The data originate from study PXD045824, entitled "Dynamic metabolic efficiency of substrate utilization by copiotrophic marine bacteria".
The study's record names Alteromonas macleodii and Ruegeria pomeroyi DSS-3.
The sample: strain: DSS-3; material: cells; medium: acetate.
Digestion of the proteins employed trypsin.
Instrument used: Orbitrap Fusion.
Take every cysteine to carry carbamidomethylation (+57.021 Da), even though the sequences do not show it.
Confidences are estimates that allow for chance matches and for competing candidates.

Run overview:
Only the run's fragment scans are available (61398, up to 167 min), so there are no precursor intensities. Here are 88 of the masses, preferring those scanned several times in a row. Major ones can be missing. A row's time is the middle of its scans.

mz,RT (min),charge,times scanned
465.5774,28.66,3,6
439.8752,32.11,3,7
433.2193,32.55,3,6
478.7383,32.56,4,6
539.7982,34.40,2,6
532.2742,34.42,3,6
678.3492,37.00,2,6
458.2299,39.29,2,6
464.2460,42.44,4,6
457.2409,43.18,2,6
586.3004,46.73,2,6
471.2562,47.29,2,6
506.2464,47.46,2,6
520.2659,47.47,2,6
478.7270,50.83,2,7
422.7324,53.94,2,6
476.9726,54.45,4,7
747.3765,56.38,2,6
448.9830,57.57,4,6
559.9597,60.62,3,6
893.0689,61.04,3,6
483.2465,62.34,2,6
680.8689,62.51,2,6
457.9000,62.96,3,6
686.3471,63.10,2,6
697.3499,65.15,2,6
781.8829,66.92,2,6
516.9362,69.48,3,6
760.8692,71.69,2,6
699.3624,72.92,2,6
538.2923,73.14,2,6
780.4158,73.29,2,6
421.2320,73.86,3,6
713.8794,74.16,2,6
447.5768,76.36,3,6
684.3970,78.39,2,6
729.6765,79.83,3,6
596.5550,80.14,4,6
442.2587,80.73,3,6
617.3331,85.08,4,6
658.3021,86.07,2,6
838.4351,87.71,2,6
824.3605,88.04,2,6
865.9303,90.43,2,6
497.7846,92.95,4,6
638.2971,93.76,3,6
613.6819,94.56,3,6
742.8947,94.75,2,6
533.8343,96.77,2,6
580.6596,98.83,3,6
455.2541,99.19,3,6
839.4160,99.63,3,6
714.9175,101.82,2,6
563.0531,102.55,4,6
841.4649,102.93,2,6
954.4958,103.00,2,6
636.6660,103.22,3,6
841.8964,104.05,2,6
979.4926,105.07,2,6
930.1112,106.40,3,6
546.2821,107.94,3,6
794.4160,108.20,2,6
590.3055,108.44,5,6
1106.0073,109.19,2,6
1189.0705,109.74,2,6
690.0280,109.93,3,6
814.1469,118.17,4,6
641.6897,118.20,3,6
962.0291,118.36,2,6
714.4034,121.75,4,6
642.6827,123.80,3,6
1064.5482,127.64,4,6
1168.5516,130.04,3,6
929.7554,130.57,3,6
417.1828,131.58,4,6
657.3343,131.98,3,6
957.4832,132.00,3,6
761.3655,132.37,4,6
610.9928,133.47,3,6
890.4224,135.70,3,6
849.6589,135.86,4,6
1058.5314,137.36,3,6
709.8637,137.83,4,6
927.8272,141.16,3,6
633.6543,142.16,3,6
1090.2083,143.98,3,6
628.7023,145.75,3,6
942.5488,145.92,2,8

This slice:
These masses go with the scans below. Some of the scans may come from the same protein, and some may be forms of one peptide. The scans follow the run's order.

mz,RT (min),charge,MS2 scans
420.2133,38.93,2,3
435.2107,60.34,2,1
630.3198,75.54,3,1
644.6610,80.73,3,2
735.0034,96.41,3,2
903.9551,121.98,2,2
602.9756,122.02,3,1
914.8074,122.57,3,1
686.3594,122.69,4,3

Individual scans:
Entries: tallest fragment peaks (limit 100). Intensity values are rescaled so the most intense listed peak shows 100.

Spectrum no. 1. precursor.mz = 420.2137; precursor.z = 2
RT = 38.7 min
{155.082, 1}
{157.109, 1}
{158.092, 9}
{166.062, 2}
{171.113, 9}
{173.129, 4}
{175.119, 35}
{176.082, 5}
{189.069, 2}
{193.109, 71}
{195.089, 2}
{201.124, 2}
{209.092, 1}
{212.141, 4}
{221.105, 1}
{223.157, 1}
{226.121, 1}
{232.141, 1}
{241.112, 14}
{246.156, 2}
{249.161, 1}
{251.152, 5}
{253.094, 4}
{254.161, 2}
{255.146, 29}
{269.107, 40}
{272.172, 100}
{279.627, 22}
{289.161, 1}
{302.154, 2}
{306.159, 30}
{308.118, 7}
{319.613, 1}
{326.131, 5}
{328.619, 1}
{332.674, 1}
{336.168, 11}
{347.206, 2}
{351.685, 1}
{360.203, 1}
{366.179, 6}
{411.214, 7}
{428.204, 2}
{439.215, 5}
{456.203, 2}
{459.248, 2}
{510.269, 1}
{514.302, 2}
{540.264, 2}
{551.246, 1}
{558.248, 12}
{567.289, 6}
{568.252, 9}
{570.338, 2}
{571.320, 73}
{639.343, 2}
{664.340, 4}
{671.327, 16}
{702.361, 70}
First choice: HMGLEPR (secure, 99%)
Peaks accounted for: 157.11 (y1-H2O), 158.09 (y1-NH3), 171.11 (int(GL)), 175.12 (y1), 189.07 (int(MG)), 241.11 (a2), 254.16 (y2-H2O), 255.15 (y2-NH3), 269.11 (b2), 272.17 (y2), 302.15 (int(MGL)), 308.12 (b3-H2O), 326.13 (b3), 351.69 (y6^2+), 411.21 (parent-H2O^2+), 439.22 (b4), 514.30 (y4), 540.26 (a5), 568.25 (b5), 571.32 (y5), 702.36 (y6)

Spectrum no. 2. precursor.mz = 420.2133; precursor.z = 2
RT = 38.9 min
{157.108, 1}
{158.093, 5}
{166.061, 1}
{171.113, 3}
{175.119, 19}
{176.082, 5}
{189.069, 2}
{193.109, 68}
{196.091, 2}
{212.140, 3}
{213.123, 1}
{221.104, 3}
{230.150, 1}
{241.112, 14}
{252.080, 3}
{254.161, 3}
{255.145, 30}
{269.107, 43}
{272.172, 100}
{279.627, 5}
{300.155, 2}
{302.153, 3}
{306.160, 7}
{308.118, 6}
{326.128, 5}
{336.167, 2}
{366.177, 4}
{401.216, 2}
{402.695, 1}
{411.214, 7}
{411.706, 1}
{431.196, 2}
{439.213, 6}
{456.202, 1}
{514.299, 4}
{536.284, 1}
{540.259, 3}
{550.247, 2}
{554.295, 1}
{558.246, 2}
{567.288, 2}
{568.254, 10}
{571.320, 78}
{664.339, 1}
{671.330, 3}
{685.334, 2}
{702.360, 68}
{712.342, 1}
Same precursor as scan 1 and at about the same time. The peaks in common include scan 1's b3, b4, b5, y1, y2, y4, y5 and y6.
First choice: HMGLEPR (secure, 99%)
Peaks accounted for: 157.11 (y1-H2O), 158.09 (y1-NH3), 171.11 (int(GL)), 175.12 (y1), 189.07 (int(MG)), 241.11 (a2), 254.16 (y2-H2O), 255.15 (y2-NH3), 269.11 (b2), 272.17 (y2), 300.16 (int(GLE)), 302.15 (int(MGL)), 308.12 (b3-H2O), 326.13 (b3), 401.22 (y3), 411.21 (a4), 431.20 (int(MGLE)), 439.21 (b4), 514.30 (y4), 540.26 (a5), 550.25 (b5-H2O), 554.30 (y5-NH3), 568.25 (b5), 571.32 (y5), 685.33 (y6-NH3), 702.36 (y6)

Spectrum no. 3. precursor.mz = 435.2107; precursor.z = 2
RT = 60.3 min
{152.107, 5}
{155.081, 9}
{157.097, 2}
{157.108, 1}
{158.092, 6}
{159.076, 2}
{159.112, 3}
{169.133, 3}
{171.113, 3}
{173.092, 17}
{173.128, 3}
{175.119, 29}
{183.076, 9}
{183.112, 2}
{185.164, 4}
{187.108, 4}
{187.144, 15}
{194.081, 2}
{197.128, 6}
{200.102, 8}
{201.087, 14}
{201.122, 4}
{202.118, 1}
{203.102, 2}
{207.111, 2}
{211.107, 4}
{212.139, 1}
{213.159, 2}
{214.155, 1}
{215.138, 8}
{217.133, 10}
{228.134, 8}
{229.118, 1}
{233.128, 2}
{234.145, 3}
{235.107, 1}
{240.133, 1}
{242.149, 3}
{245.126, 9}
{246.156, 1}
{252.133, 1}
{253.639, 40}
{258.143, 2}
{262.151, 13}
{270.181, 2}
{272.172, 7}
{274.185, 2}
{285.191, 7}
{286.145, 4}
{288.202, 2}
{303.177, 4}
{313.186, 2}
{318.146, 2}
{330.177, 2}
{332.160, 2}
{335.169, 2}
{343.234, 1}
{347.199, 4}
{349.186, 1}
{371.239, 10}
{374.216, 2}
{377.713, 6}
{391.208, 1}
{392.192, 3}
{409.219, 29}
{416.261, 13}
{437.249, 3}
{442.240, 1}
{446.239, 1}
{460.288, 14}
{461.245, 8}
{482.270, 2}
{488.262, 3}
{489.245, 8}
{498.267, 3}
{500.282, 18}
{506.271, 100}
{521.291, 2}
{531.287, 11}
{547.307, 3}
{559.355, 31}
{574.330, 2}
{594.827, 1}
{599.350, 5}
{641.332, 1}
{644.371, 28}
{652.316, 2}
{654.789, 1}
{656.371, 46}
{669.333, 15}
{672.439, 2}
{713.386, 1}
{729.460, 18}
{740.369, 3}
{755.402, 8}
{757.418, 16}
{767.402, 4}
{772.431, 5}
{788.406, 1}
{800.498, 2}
First choice: EAYPFSR (secure, 99%)
Peaks accounted for: 157.11 (y1-H2O), 158.09 (y1-NH3), 173.09 (a2), 175.12 (y1), 183.08 (b2-H2O), 201.09 (b2), 207.11 (int(AY-CO)), 235.11 (int(AY)), 245.13 (y2-NH3), 253.64 (y4^2+), 262.15 (y2), 332.16 (int(AYP)), 335.17 (y5^2+), 391.21 (y3-H2O), 392.19 (y3-NH3), 409.22 (y3), 488.26 (y4-H2O), 489.25 (y4-NH3), 506.27 (y4), 669.33 (y5), 740.37 (y6)
Looks chimeric with: LTGVEVPR, 2+, precursor 435.76. Ions: 215.14 (b2), 272.17 (y2), 371.24 (y3), 500.28 (y4), 599.35 (y5), 656.37 (y6), 757.42 (y7)

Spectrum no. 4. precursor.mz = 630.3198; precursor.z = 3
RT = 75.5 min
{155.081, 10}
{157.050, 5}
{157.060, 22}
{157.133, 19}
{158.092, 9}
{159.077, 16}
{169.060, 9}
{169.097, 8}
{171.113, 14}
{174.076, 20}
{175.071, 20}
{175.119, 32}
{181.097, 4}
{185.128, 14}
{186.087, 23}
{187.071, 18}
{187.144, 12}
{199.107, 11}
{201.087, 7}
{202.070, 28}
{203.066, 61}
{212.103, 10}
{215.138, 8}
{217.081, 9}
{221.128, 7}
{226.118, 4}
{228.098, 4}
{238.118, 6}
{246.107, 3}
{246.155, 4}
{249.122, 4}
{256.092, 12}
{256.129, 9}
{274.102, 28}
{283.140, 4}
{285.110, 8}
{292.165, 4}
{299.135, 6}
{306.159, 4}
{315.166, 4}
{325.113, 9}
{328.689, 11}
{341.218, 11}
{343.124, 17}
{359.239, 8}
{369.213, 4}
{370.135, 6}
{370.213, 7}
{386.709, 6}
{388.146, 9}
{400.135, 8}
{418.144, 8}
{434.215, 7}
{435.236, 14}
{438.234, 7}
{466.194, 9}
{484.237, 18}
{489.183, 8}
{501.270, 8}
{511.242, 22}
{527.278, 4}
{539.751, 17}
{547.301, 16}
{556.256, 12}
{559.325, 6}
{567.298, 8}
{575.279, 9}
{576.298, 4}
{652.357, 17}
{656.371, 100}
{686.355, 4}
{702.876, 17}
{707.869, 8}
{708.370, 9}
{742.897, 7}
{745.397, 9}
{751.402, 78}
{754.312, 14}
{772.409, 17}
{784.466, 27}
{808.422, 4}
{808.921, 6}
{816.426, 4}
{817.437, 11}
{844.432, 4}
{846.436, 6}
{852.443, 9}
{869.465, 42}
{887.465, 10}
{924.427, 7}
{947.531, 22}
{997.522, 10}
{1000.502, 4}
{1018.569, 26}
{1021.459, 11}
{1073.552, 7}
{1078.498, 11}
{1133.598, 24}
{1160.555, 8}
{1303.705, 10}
First choice: SDANPTGLDAYKPAEIAR (secure, 99%)
Peaks accounted for: 157.13 (int(IA-CO)), 158.09 (y1-NH3), 159.08 (int(TG)), 169.10 (int(PA)), 171.11 (int(GL)), 175.07 (a2), 175.12 (y1), 181.10 (int(PT-H2O)), 185.13 (int(IA)), 186.09 (int(AN)), 187.07 (int(DA)), 199.11 (int(PT)), 201.09 (int(AE)), 203.07 (b2), 212.10 (int(NP)), 238.12 (int(PTG-H2O)), 246.11 (a3), 246.16 (y2), 256.09 (b3-H2O), 256.13 (int(PTG)), 274.10 (b3), 283.14 (int(ANP)), 292.17 (int(YK)), 328.69 (y6^2+), 359.24 (y3), 369.21 (int(PTGL)), 370.14 (b4-H2O), 388.15 (b4), 484.24 (int(PTGLD)), 501.27 (y9-NH3^2+), 559.33 (y5), 567.30 (y10^2+), 652.36 (y12^2+), 656.37 (y6), 702.88 (y13^2+), 742.90 (y14-NH3^2+), 751.40 (y14^2+), 784.47 (y7), 808.42 (y15^2+), 808.92 (y15^2+ isotope), 947.53 (y8), 1018.57 (y9), 1133.60 (y10), 1303.71 (y12)

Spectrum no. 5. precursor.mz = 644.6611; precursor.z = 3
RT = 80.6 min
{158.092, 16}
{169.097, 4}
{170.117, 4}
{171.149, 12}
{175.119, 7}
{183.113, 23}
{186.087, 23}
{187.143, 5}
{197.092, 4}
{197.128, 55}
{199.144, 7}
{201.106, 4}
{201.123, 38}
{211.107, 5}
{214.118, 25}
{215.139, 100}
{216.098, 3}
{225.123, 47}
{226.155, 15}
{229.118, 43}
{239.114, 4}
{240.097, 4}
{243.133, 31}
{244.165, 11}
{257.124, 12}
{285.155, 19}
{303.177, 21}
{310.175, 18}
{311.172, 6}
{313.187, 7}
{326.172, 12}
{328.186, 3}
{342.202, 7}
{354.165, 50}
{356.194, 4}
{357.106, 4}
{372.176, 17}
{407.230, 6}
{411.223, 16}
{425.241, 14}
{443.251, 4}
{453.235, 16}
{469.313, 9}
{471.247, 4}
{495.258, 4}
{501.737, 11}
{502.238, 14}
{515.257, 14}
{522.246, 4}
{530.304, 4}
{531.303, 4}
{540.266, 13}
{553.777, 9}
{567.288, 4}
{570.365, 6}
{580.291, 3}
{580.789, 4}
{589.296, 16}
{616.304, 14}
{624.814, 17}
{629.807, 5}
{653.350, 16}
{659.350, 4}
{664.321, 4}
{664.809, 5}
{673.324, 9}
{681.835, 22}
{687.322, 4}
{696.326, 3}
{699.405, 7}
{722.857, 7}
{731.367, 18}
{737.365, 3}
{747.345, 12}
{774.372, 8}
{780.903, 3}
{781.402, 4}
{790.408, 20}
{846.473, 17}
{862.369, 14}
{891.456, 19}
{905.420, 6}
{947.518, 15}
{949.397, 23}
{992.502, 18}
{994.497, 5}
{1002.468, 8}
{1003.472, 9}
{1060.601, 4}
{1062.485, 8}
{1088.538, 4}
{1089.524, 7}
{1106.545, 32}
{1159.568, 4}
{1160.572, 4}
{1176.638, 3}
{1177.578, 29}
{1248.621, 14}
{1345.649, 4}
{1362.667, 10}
First choice: ELEVVNAANTTHLETYK (secure, 99%)
Peaks accounted for: 158.09 (int(NA-CO)), 171.15 (int(VV-CO)), 186.09 (int(NA)), 199.14 (int(VV)), 201.12 (int(EV-CO)), 211.11 (int(EV-H2O)), 214.12 (int(VN)), 215.14 (a2), 216.10 (int(NT)), 225.12 (b2-H2O), 229.12 (int(EV)), 239.11 (int(TH)), 243.13 (b2), 257.12 (int(NAA)), 285.16 (int(VNA)), 310.18 (y2), 313.19 (int(VVN)), 328.19 (int(EVV)), 342.20 (int(LEV)), 354.17 (b3-H2O), 356.19 (int(VNAA)), 372.18 (b3), 411.22 (y3), 443.25 (a4), 453.24 (b4-H2O), 471.25 (b4), 540.27 (y4), 553.78 (y9^2+), 580.29 (y10-H2O^2+), 580.79 (y10-H2O^2+ isotope), 589.30 (y10^2+), 616.30 (y11-NH3^2+), 624.81 (y11^2+), 653.35 (y5), 673.32 (y12-NH3^2+), 681.84 (y12^2+), 722.86 (y13-NH3^2+), 731.37 (y13^2+), 780.90 (y14^2+), 781.40 (y14^2+ isotope), 790.41 (y6), 891.46 (y7), 992.50 (y8), 1088.54 (y9-H2O), 1089.52 (y9-NH3), 1106.55 (y9), 1159.57 (y10-H2O), 1160.57 (y10-H2O isotope), 1177.58 (y10), 1248.62 (y11), 1362.67 (y12)

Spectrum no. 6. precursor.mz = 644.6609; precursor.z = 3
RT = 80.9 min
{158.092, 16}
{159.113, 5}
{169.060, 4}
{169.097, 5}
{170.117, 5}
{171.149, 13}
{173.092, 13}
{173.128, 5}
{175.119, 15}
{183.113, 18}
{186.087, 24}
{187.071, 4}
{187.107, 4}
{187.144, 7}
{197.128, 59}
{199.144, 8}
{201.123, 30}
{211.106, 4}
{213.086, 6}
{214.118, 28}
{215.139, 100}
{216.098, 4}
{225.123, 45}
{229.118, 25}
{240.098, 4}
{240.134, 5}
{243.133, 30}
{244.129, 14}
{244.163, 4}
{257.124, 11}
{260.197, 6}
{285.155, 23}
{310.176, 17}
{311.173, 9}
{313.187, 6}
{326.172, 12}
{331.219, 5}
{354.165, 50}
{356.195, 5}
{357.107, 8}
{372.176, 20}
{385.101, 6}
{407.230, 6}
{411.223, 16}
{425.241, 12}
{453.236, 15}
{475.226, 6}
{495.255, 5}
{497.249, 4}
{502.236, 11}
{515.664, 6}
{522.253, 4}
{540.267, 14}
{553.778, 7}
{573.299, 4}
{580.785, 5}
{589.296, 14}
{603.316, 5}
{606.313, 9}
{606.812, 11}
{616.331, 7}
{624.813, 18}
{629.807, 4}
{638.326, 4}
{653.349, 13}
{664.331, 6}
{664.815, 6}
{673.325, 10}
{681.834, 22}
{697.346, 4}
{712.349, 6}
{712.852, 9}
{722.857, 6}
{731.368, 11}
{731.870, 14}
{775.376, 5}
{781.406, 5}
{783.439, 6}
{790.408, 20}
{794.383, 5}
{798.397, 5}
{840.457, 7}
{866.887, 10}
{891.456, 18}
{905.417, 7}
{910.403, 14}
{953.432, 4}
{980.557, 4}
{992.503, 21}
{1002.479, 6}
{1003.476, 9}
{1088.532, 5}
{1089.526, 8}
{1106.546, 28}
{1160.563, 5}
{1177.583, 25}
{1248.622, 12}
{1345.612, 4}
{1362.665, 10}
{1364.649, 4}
The same precursor as scan 5 and at about the same time. Recurring here: that scan's y9^2+, y10, y10^2+, y11, y11^2+, y12, y12^2+ and y13^2+.
First choice: ELEVVNAANTTHLETYK (secure, 99%)
Peaks accounted for: 158.09 (int(NA-CO)), 171.15 (int(VV-CO)), 186.09 (int(NA)), 199.14 (int(VV)), 201.12 (int(EV-CO)), 211.11 (int(EV-H2O)), 214.12 (int(VN)), 215.14 (a2), 216.10 (int(NT)), 225.12 (b2-H2O), 229.12 (int(EV)), 243.13 (b2), 257.12 (int(NAA)), 285.16 (int(VNA)), 310.18 (y2), 313.19 (int(VVN)), 354.17 (b3-H2O), 356.20 (int(VNAA)), 372.18 (b3), 411.22 (y3), 453.24 (b4-H2O), 522.25 (y4-H2O), 540.27 (y4), 553.78 (y9^2+), 580.79 (y10-NH3^2+), 589.30 (y10^2+), 624.81 (y11^2+), 653.35 (y5), 673.33 (y12-NH3^2+), 681.83 (y12^2+), 722.86 (y13-NH3^2+), 731.37 (y13^2+), 731.87 (y13^2+ isotope), 790.41 (y6), 891.46 (y7), 992.50 (y8), 1088.53 (y9-H2O), 1089.53 (y9-NH3), 1106.55 (y9), 1160.56 (y10-NH3), 1177.58 (y10), 1248.62 (y11), 1362.67 (y12)
Looks chimeric with: TLIRPPSSQLGPITPAER, 3+, precursor 645.03. Ions: 175.12 (y1), 573.30 (y5), 783.44 (y7), 840.46 (y8), 980.56 (b9)

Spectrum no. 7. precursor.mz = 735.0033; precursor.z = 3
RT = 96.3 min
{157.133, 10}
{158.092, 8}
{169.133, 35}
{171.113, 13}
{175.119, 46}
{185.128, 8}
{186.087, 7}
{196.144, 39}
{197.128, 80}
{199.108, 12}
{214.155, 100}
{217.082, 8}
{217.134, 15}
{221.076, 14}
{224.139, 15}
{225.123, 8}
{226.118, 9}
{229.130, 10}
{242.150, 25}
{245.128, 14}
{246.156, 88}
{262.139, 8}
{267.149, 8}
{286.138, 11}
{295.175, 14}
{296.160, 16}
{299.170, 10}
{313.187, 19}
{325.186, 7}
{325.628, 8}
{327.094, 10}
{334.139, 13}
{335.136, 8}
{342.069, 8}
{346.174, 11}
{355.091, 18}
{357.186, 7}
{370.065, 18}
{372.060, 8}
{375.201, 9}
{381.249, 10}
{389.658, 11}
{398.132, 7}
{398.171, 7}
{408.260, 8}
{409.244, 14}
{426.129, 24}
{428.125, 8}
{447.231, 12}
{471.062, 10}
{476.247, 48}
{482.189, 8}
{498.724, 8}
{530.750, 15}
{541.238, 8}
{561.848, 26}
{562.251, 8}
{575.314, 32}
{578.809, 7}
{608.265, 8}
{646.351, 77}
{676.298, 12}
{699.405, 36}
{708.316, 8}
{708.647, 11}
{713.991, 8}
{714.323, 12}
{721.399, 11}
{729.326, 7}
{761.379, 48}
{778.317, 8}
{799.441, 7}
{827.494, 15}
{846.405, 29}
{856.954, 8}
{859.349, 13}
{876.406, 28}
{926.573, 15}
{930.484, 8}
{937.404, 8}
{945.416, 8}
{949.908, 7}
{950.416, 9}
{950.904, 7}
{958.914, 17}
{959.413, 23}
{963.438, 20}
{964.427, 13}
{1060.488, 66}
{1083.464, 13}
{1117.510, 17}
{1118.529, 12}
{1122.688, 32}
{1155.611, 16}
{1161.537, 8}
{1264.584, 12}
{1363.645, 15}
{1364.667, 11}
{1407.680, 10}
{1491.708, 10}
First choice: no peptide assigned

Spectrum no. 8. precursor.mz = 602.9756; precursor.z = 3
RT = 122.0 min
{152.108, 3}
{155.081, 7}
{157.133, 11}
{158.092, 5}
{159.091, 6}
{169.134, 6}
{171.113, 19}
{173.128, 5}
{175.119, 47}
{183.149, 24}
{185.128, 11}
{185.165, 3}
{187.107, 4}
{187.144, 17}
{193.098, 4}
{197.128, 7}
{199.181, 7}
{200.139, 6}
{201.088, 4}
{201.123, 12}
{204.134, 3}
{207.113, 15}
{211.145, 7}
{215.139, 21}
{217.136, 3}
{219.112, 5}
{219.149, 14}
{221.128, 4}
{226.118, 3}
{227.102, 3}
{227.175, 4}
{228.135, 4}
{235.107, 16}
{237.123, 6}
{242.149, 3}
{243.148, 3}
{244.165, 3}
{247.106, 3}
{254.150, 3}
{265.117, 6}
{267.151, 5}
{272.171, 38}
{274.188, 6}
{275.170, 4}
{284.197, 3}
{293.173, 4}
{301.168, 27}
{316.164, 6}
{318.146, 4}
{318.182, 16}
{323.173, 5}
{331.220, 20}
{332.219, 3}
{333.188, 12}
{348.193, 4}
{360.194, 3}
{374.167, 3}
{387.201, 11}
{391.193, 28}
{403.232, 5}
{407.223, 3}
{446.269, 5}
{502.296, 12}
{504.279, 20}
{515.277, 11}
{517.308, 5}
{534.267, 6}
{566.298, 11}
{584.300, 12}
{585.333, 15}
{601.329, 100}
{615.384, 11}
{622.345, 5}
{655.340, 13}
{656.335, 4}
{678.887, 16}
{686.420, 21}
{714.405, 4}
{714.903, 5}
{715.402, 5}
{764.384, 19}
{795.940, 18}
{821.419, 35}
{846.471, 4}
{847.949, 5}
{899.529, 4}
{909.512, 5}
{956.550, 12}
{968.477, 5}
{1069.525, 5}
First choice: VAFVSFSTFGYPISER (secure, 99%)
Peaks accounted for: 158.09 (y1-NH3), 171.11 (b2), 175.12 (y1), 301.17 (y5^2+), 318.15 (int(GYP)), 318.18 (b3), 374.17 (y3-NH3), 391.19 (y3), 504.28 (b5), 584.30 (y5-NH3), 601.33 (y5), 764.38 (y6), 821.42 (y7), 968.48 (y8), 1069.53 (y9)

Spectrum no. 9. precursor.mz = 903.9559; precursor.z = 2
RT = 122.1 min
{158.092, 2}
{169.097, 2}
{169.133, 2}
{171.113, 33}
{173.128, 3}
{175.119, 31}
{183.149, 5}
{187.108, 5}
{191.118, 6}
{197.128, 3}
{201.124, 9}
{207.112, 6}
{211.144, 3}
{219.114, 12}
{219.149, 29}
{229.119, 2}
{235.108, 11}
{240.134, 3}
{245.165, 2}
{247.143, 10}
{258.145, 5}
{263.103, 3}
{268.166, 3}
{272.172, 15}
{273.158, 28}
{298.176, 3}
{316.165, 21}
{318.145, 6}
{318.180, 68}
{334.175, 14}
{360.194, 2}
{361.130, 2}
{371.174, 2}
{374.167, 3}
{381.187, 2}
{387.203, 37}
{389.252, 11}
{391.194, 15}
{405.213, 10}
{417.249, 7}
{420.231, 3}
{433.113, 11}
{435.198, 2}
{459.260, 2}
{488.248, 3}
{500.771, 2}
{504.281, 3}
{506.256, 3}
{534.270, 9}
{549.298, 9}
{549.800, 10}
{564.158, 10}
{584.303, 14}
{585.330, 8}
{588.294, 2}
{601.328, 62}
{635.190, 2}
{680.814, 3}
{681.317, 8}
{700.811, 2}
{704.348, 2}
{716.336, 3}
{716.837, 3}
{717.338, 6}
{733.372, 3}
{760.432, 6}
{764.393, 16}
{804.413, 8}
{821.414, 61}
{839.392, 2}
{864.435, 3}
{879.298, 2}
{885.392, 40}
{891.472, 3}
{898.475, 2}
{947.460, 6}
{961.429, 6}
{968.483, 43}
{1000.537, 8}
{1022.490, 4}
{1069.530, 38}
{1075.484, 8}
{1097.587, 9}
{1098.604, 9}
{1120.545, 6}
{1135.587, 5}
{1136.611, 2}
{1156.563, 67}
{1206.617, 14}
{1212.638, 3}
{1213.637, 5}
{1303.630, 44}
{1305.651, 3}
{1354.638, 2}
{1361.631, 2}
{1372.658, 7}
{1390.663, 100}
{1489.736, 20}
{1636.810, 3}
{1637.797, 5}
Same neutral mass as scan 8, in a different charge state and at about the same time. Shared peaks include scan 8's b5, y1, y3, y5, y6, y7, y8 and y9.
First choice: VAFVSFSTFGYPISER (secure, 99%)
Peaks accounted for: 158.09 (y1-NH3), 169.10 (int(VS-H2O)), 171.11 (b2), 173.13 (int(IS-CO)), 175.12 (y1), 183.15 (int(PI-CO)), 187.11 (int(VS)), 191.12 (int(AF-CO)), 201.12 (int(IS)), 207.11 (int(SF-CO)), 211.14 (int(PI)), 219.11 (int(AF)), 219.15 (int(FV-CO)), 235.11 (int(SF)), 247.14 (int(FV)), 298.18 (int(PIS)), 316.17 (int(FVS-H2O)), 318.15 (int(GYP)), 318.18 (b3), 334.18 (int(FVS)), 374.17 (y3-NH3), 389.25 (a4), 391.19 (y3), 405.21 (int(AFVS)), 417.25 (b4), 504.28 (b5), 584.30 (y5-NH3), 601.33 (y5), 764.39 (y6), 821.41 (y7), 968.48 (y8), 1069.53 (y9), 1156.56 (y10), 1303.63 (b12), 1372.66 (y12-H2O), 1390.66 (y12), 1489.74 (y13), 1636.81 (y14)

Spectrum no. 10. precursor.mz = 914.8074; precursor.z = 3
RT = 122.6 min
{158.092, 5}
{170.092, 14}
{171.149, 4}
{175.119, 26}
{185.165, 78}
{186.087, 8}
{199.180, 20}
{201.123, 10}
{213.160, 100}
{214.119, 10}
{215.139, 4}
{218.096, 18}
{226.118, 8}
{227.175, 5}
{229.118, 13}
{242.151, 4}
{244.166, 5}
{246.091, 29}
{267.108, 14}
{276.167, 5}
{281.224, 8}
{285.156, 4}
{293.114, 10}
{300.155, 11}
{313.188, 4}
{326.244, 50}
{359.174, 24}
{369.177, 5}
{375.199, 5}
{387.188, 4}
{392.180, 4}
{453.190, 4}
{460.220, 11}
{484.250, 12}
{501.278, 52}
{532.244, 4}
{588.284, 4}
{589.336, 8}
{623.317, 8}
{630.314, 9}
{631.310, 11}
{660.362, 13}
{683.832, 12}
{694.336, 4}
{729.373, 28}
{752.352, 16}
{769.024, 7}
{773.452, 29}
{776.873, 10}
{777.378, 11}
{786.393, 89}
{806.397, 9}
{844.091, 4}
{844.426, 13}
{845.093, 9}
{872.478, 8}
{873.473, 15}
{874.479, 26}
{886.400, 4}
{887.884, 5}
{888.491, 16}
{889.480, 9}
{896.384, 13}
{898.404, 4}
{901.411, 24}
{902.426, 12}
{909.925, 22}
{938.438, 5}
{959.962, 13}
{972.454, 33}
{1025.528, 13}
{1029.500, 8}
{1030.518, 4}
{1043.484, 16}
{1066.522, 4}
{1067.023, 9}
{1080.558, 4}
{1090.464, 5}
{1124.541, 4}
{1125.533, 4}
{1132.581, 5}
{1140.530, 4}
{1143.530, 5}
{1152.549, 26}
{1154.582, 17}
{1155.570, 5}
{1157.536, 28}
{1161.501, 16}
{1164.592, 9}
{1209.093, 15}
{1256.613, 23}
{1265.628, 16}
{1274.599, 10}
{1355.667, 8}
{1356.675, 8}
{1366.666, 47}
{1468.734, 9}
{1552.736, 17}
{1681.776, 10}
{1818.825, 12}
First choice: IVLIGDTLVHEWPDEHDLATIAER (secure, 99%)
Peaks accounted for: 158.09 (y1-NH3), 175.12 (y1), 185.17 (a2), 199.18 (int(LI-CO)), 201.12 (int(DL-CO)), 213.16 (b2), 215.14 (int(TL)), 227.18 (int(LI)), 229.12 (int(DL)), 267.11 (int(HE)), 300.16 (int(DLA)), 326.24 (b3), 375.20 (y3), 387.19 (int(IGDT)), 453.19 (int(HEW)), 589.34 (y5), 660.36 (y6), 683.83 (y12^2+), 773.45 (y7), 776.87 (y13^2+), 777.38 (y13^2+ isotope), 806.40 (y21^3+), 844.09 (y22^3+), 901.41 (y15-NH3^2+), 909.93 (y15^2+), 1025.53 (y9), 1066.52 (y18^2+), 1067.02 (y18^2+ isotope), 1143.53 (y20-H2O^2+), 1152.55 (y20^2+), 1154.58 (y10), 1209.09 (y21^2+), 1256.61 (y22-H2O^2+), 1265.63 (y22^2+), 1366.67 (y12), 1552.74 (y13), 1681.78 (y14), 1818.83 (y15)
Looks chimeric with: NMITGAAQMDGAILVVNAADGPMPQTR, 3+, precursor 914.78. Ions: 246.09 (b2), 276.17 (y2), 359.17 (b3), 460.22 (b4), 501.28 (y4), 588.28 (b6), 729.37 (y6), 786.39 (y7), 972.45 (y9), 1090.46 (b11), 1157.54 (y11), 1161.50 (b12), 1355.67 (y13)

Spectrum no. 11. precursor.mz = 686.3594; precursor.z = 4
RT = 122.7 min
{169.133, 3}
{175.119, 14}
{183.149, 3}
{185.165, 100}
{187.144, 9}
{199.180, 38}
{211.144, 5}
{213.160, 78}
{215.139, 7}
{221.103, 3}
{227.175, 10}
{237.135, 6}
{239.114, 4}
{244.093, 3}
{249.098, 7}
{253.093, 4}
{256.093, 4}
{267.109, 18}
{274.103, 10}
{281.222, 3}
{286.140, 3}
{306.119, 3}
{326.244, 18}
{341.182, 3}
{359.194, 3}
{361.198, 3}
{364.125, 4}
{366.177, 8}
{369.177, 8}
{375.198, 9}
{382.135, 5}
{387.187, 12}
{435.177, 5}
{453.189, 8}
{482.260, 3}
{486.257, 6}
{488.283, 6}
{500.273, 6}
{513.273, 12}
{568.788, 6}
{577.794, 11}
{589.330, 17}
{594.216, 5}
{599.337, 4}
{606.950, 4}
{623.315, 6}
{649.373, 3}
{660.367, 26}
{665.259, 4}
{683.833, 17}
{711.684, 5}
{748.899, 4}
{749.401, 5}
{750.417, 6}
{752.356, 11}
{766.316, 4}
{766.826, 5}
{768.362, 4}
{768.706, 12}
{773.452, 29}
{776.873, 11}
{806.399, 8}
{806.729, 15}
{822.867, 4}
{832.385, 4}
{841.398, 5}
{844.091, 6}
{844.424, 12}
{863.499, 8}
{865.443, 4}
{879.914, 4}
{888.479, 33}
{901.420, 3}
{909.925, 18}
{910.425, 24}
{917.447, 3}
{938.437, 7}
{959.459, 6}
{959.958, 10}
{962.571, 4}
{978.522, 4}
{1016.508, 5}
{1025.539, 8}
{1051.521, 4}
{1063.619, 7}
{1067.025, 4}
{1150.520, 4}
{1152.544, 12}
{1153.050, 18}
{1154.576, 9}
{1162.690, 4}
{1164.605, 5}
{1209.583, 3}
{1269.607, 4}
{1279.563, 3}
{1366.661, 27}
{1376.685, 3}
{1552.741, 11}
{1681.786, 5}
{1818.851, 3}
Same neutral mass as scan 10, in a different charge state and at about the same time. Shared peaks include scan 10's y13, y13^2+, y14, y15, y15^2+, y20^2+, y21^3+ and y22^3+.
First choice: IVLIGDTLVHEWPDEHDLATIAER (secure, 99%)
Peaks accounted for: 175.12 (y1), 185.17 (a2), 187.14 (int(TL-CO)), 199.18 (int(LI-CO)), 213.16 (b2), 215.14 (int(TL)), 227.18 (int(LI)), 237.14 (int(VH)), 239.11 (int(HE-CO)), 249.10 (int(HE-H2O)), 253.09 (int(HD)), 256.09 (int(GDT-H2O)), 267.11 (int(HE)), 274.10 (int(GDT)), 286.14 (int(IGD)), 326.24 (b3), 364.13 (int(DEH-H2O)), 366.18 (int(VHE)), 375.20 (y3), 382.14 (int(DEH)), 387.19 (int(IGDT)), 435.18 (int(HEW-H2O)), 453.19 (int(HEW)), 488.28 (y4), 513.27 (y9^2+), 568.79 (y10-H2O^2+), 577.79 (y10^2+), 589.33 (y5), 594.22 (int(PDEHD)), 606.95 (y15^3+), 660.37 (y6), 683.83 (y12^2+), 768.36 (y13-NH3^2+), 768.71 (y20^3+), 773.45 (y7), 776.87 (y13^2+), 806.40 (y21^3+), 806.73 (y21^3+ isotope), 832.39 (y14-H2O^2+), 841.40 (y14^2+), 844.09 (y22^3+), 844.42 (y22^3+ isotope), 888.48 (y8), 909.93 (y15^2+), 910.43 (y15^2+ isotope), 959.46 (y16^2+), 959.96 (y16^2+ isotope), 1025.54 (y9), 1152.54 (y20^2+), 1153.05 (y20^2+ isotope), 1154.58 (y10), 1269.61 (y11), 1366.66 (y12), 1552.74 (y13), 1681.79 (y14), 1818.85 (y15)
Looks chimeric with: LPVTVITGFLGAGK, 2+, precursor 686.91. Ions: 211.14 (b2), 750.42 (y8), 863.50 (y9), 962.57 (y10), 1063.62 (y11), 1162.69 (y12)

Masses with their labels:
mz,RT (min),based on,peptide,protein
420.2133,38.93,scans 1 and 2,HMGLEPR,maeB
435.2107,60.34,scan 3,EAYPFSR,maeB
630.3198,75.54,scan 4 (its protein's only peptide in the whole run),SDANPTGLDAYKPAEIAR,"Transporter, formate/nitrate family (Q5LW76) (rests on one peptide)"
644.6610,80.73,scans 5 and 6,ELEVVNAANTTHLETYK,maeB
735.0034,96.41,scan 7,not assigned,-
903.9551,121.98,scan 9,VAFVSFSTFGYPISER,maeB
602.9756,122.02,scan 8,VAFVSFSTFGYPISER,maeB
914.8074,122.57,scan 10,IVLIGDTLVHEWPDEHDLATIAER,maeB
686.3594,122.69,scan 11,IVLIGDTLVHEWPDEHDLATIAER,maeB

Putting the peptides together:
- Scans 1, 2, 3, 5, 6, 8, 9, 10 and 11: 5 peptides of NADP-dependent malic enzyme (maeB, Q5LWG9). These scans cover residues 494-510, 590-613, 620-642 and 678-684 of its 751 residues.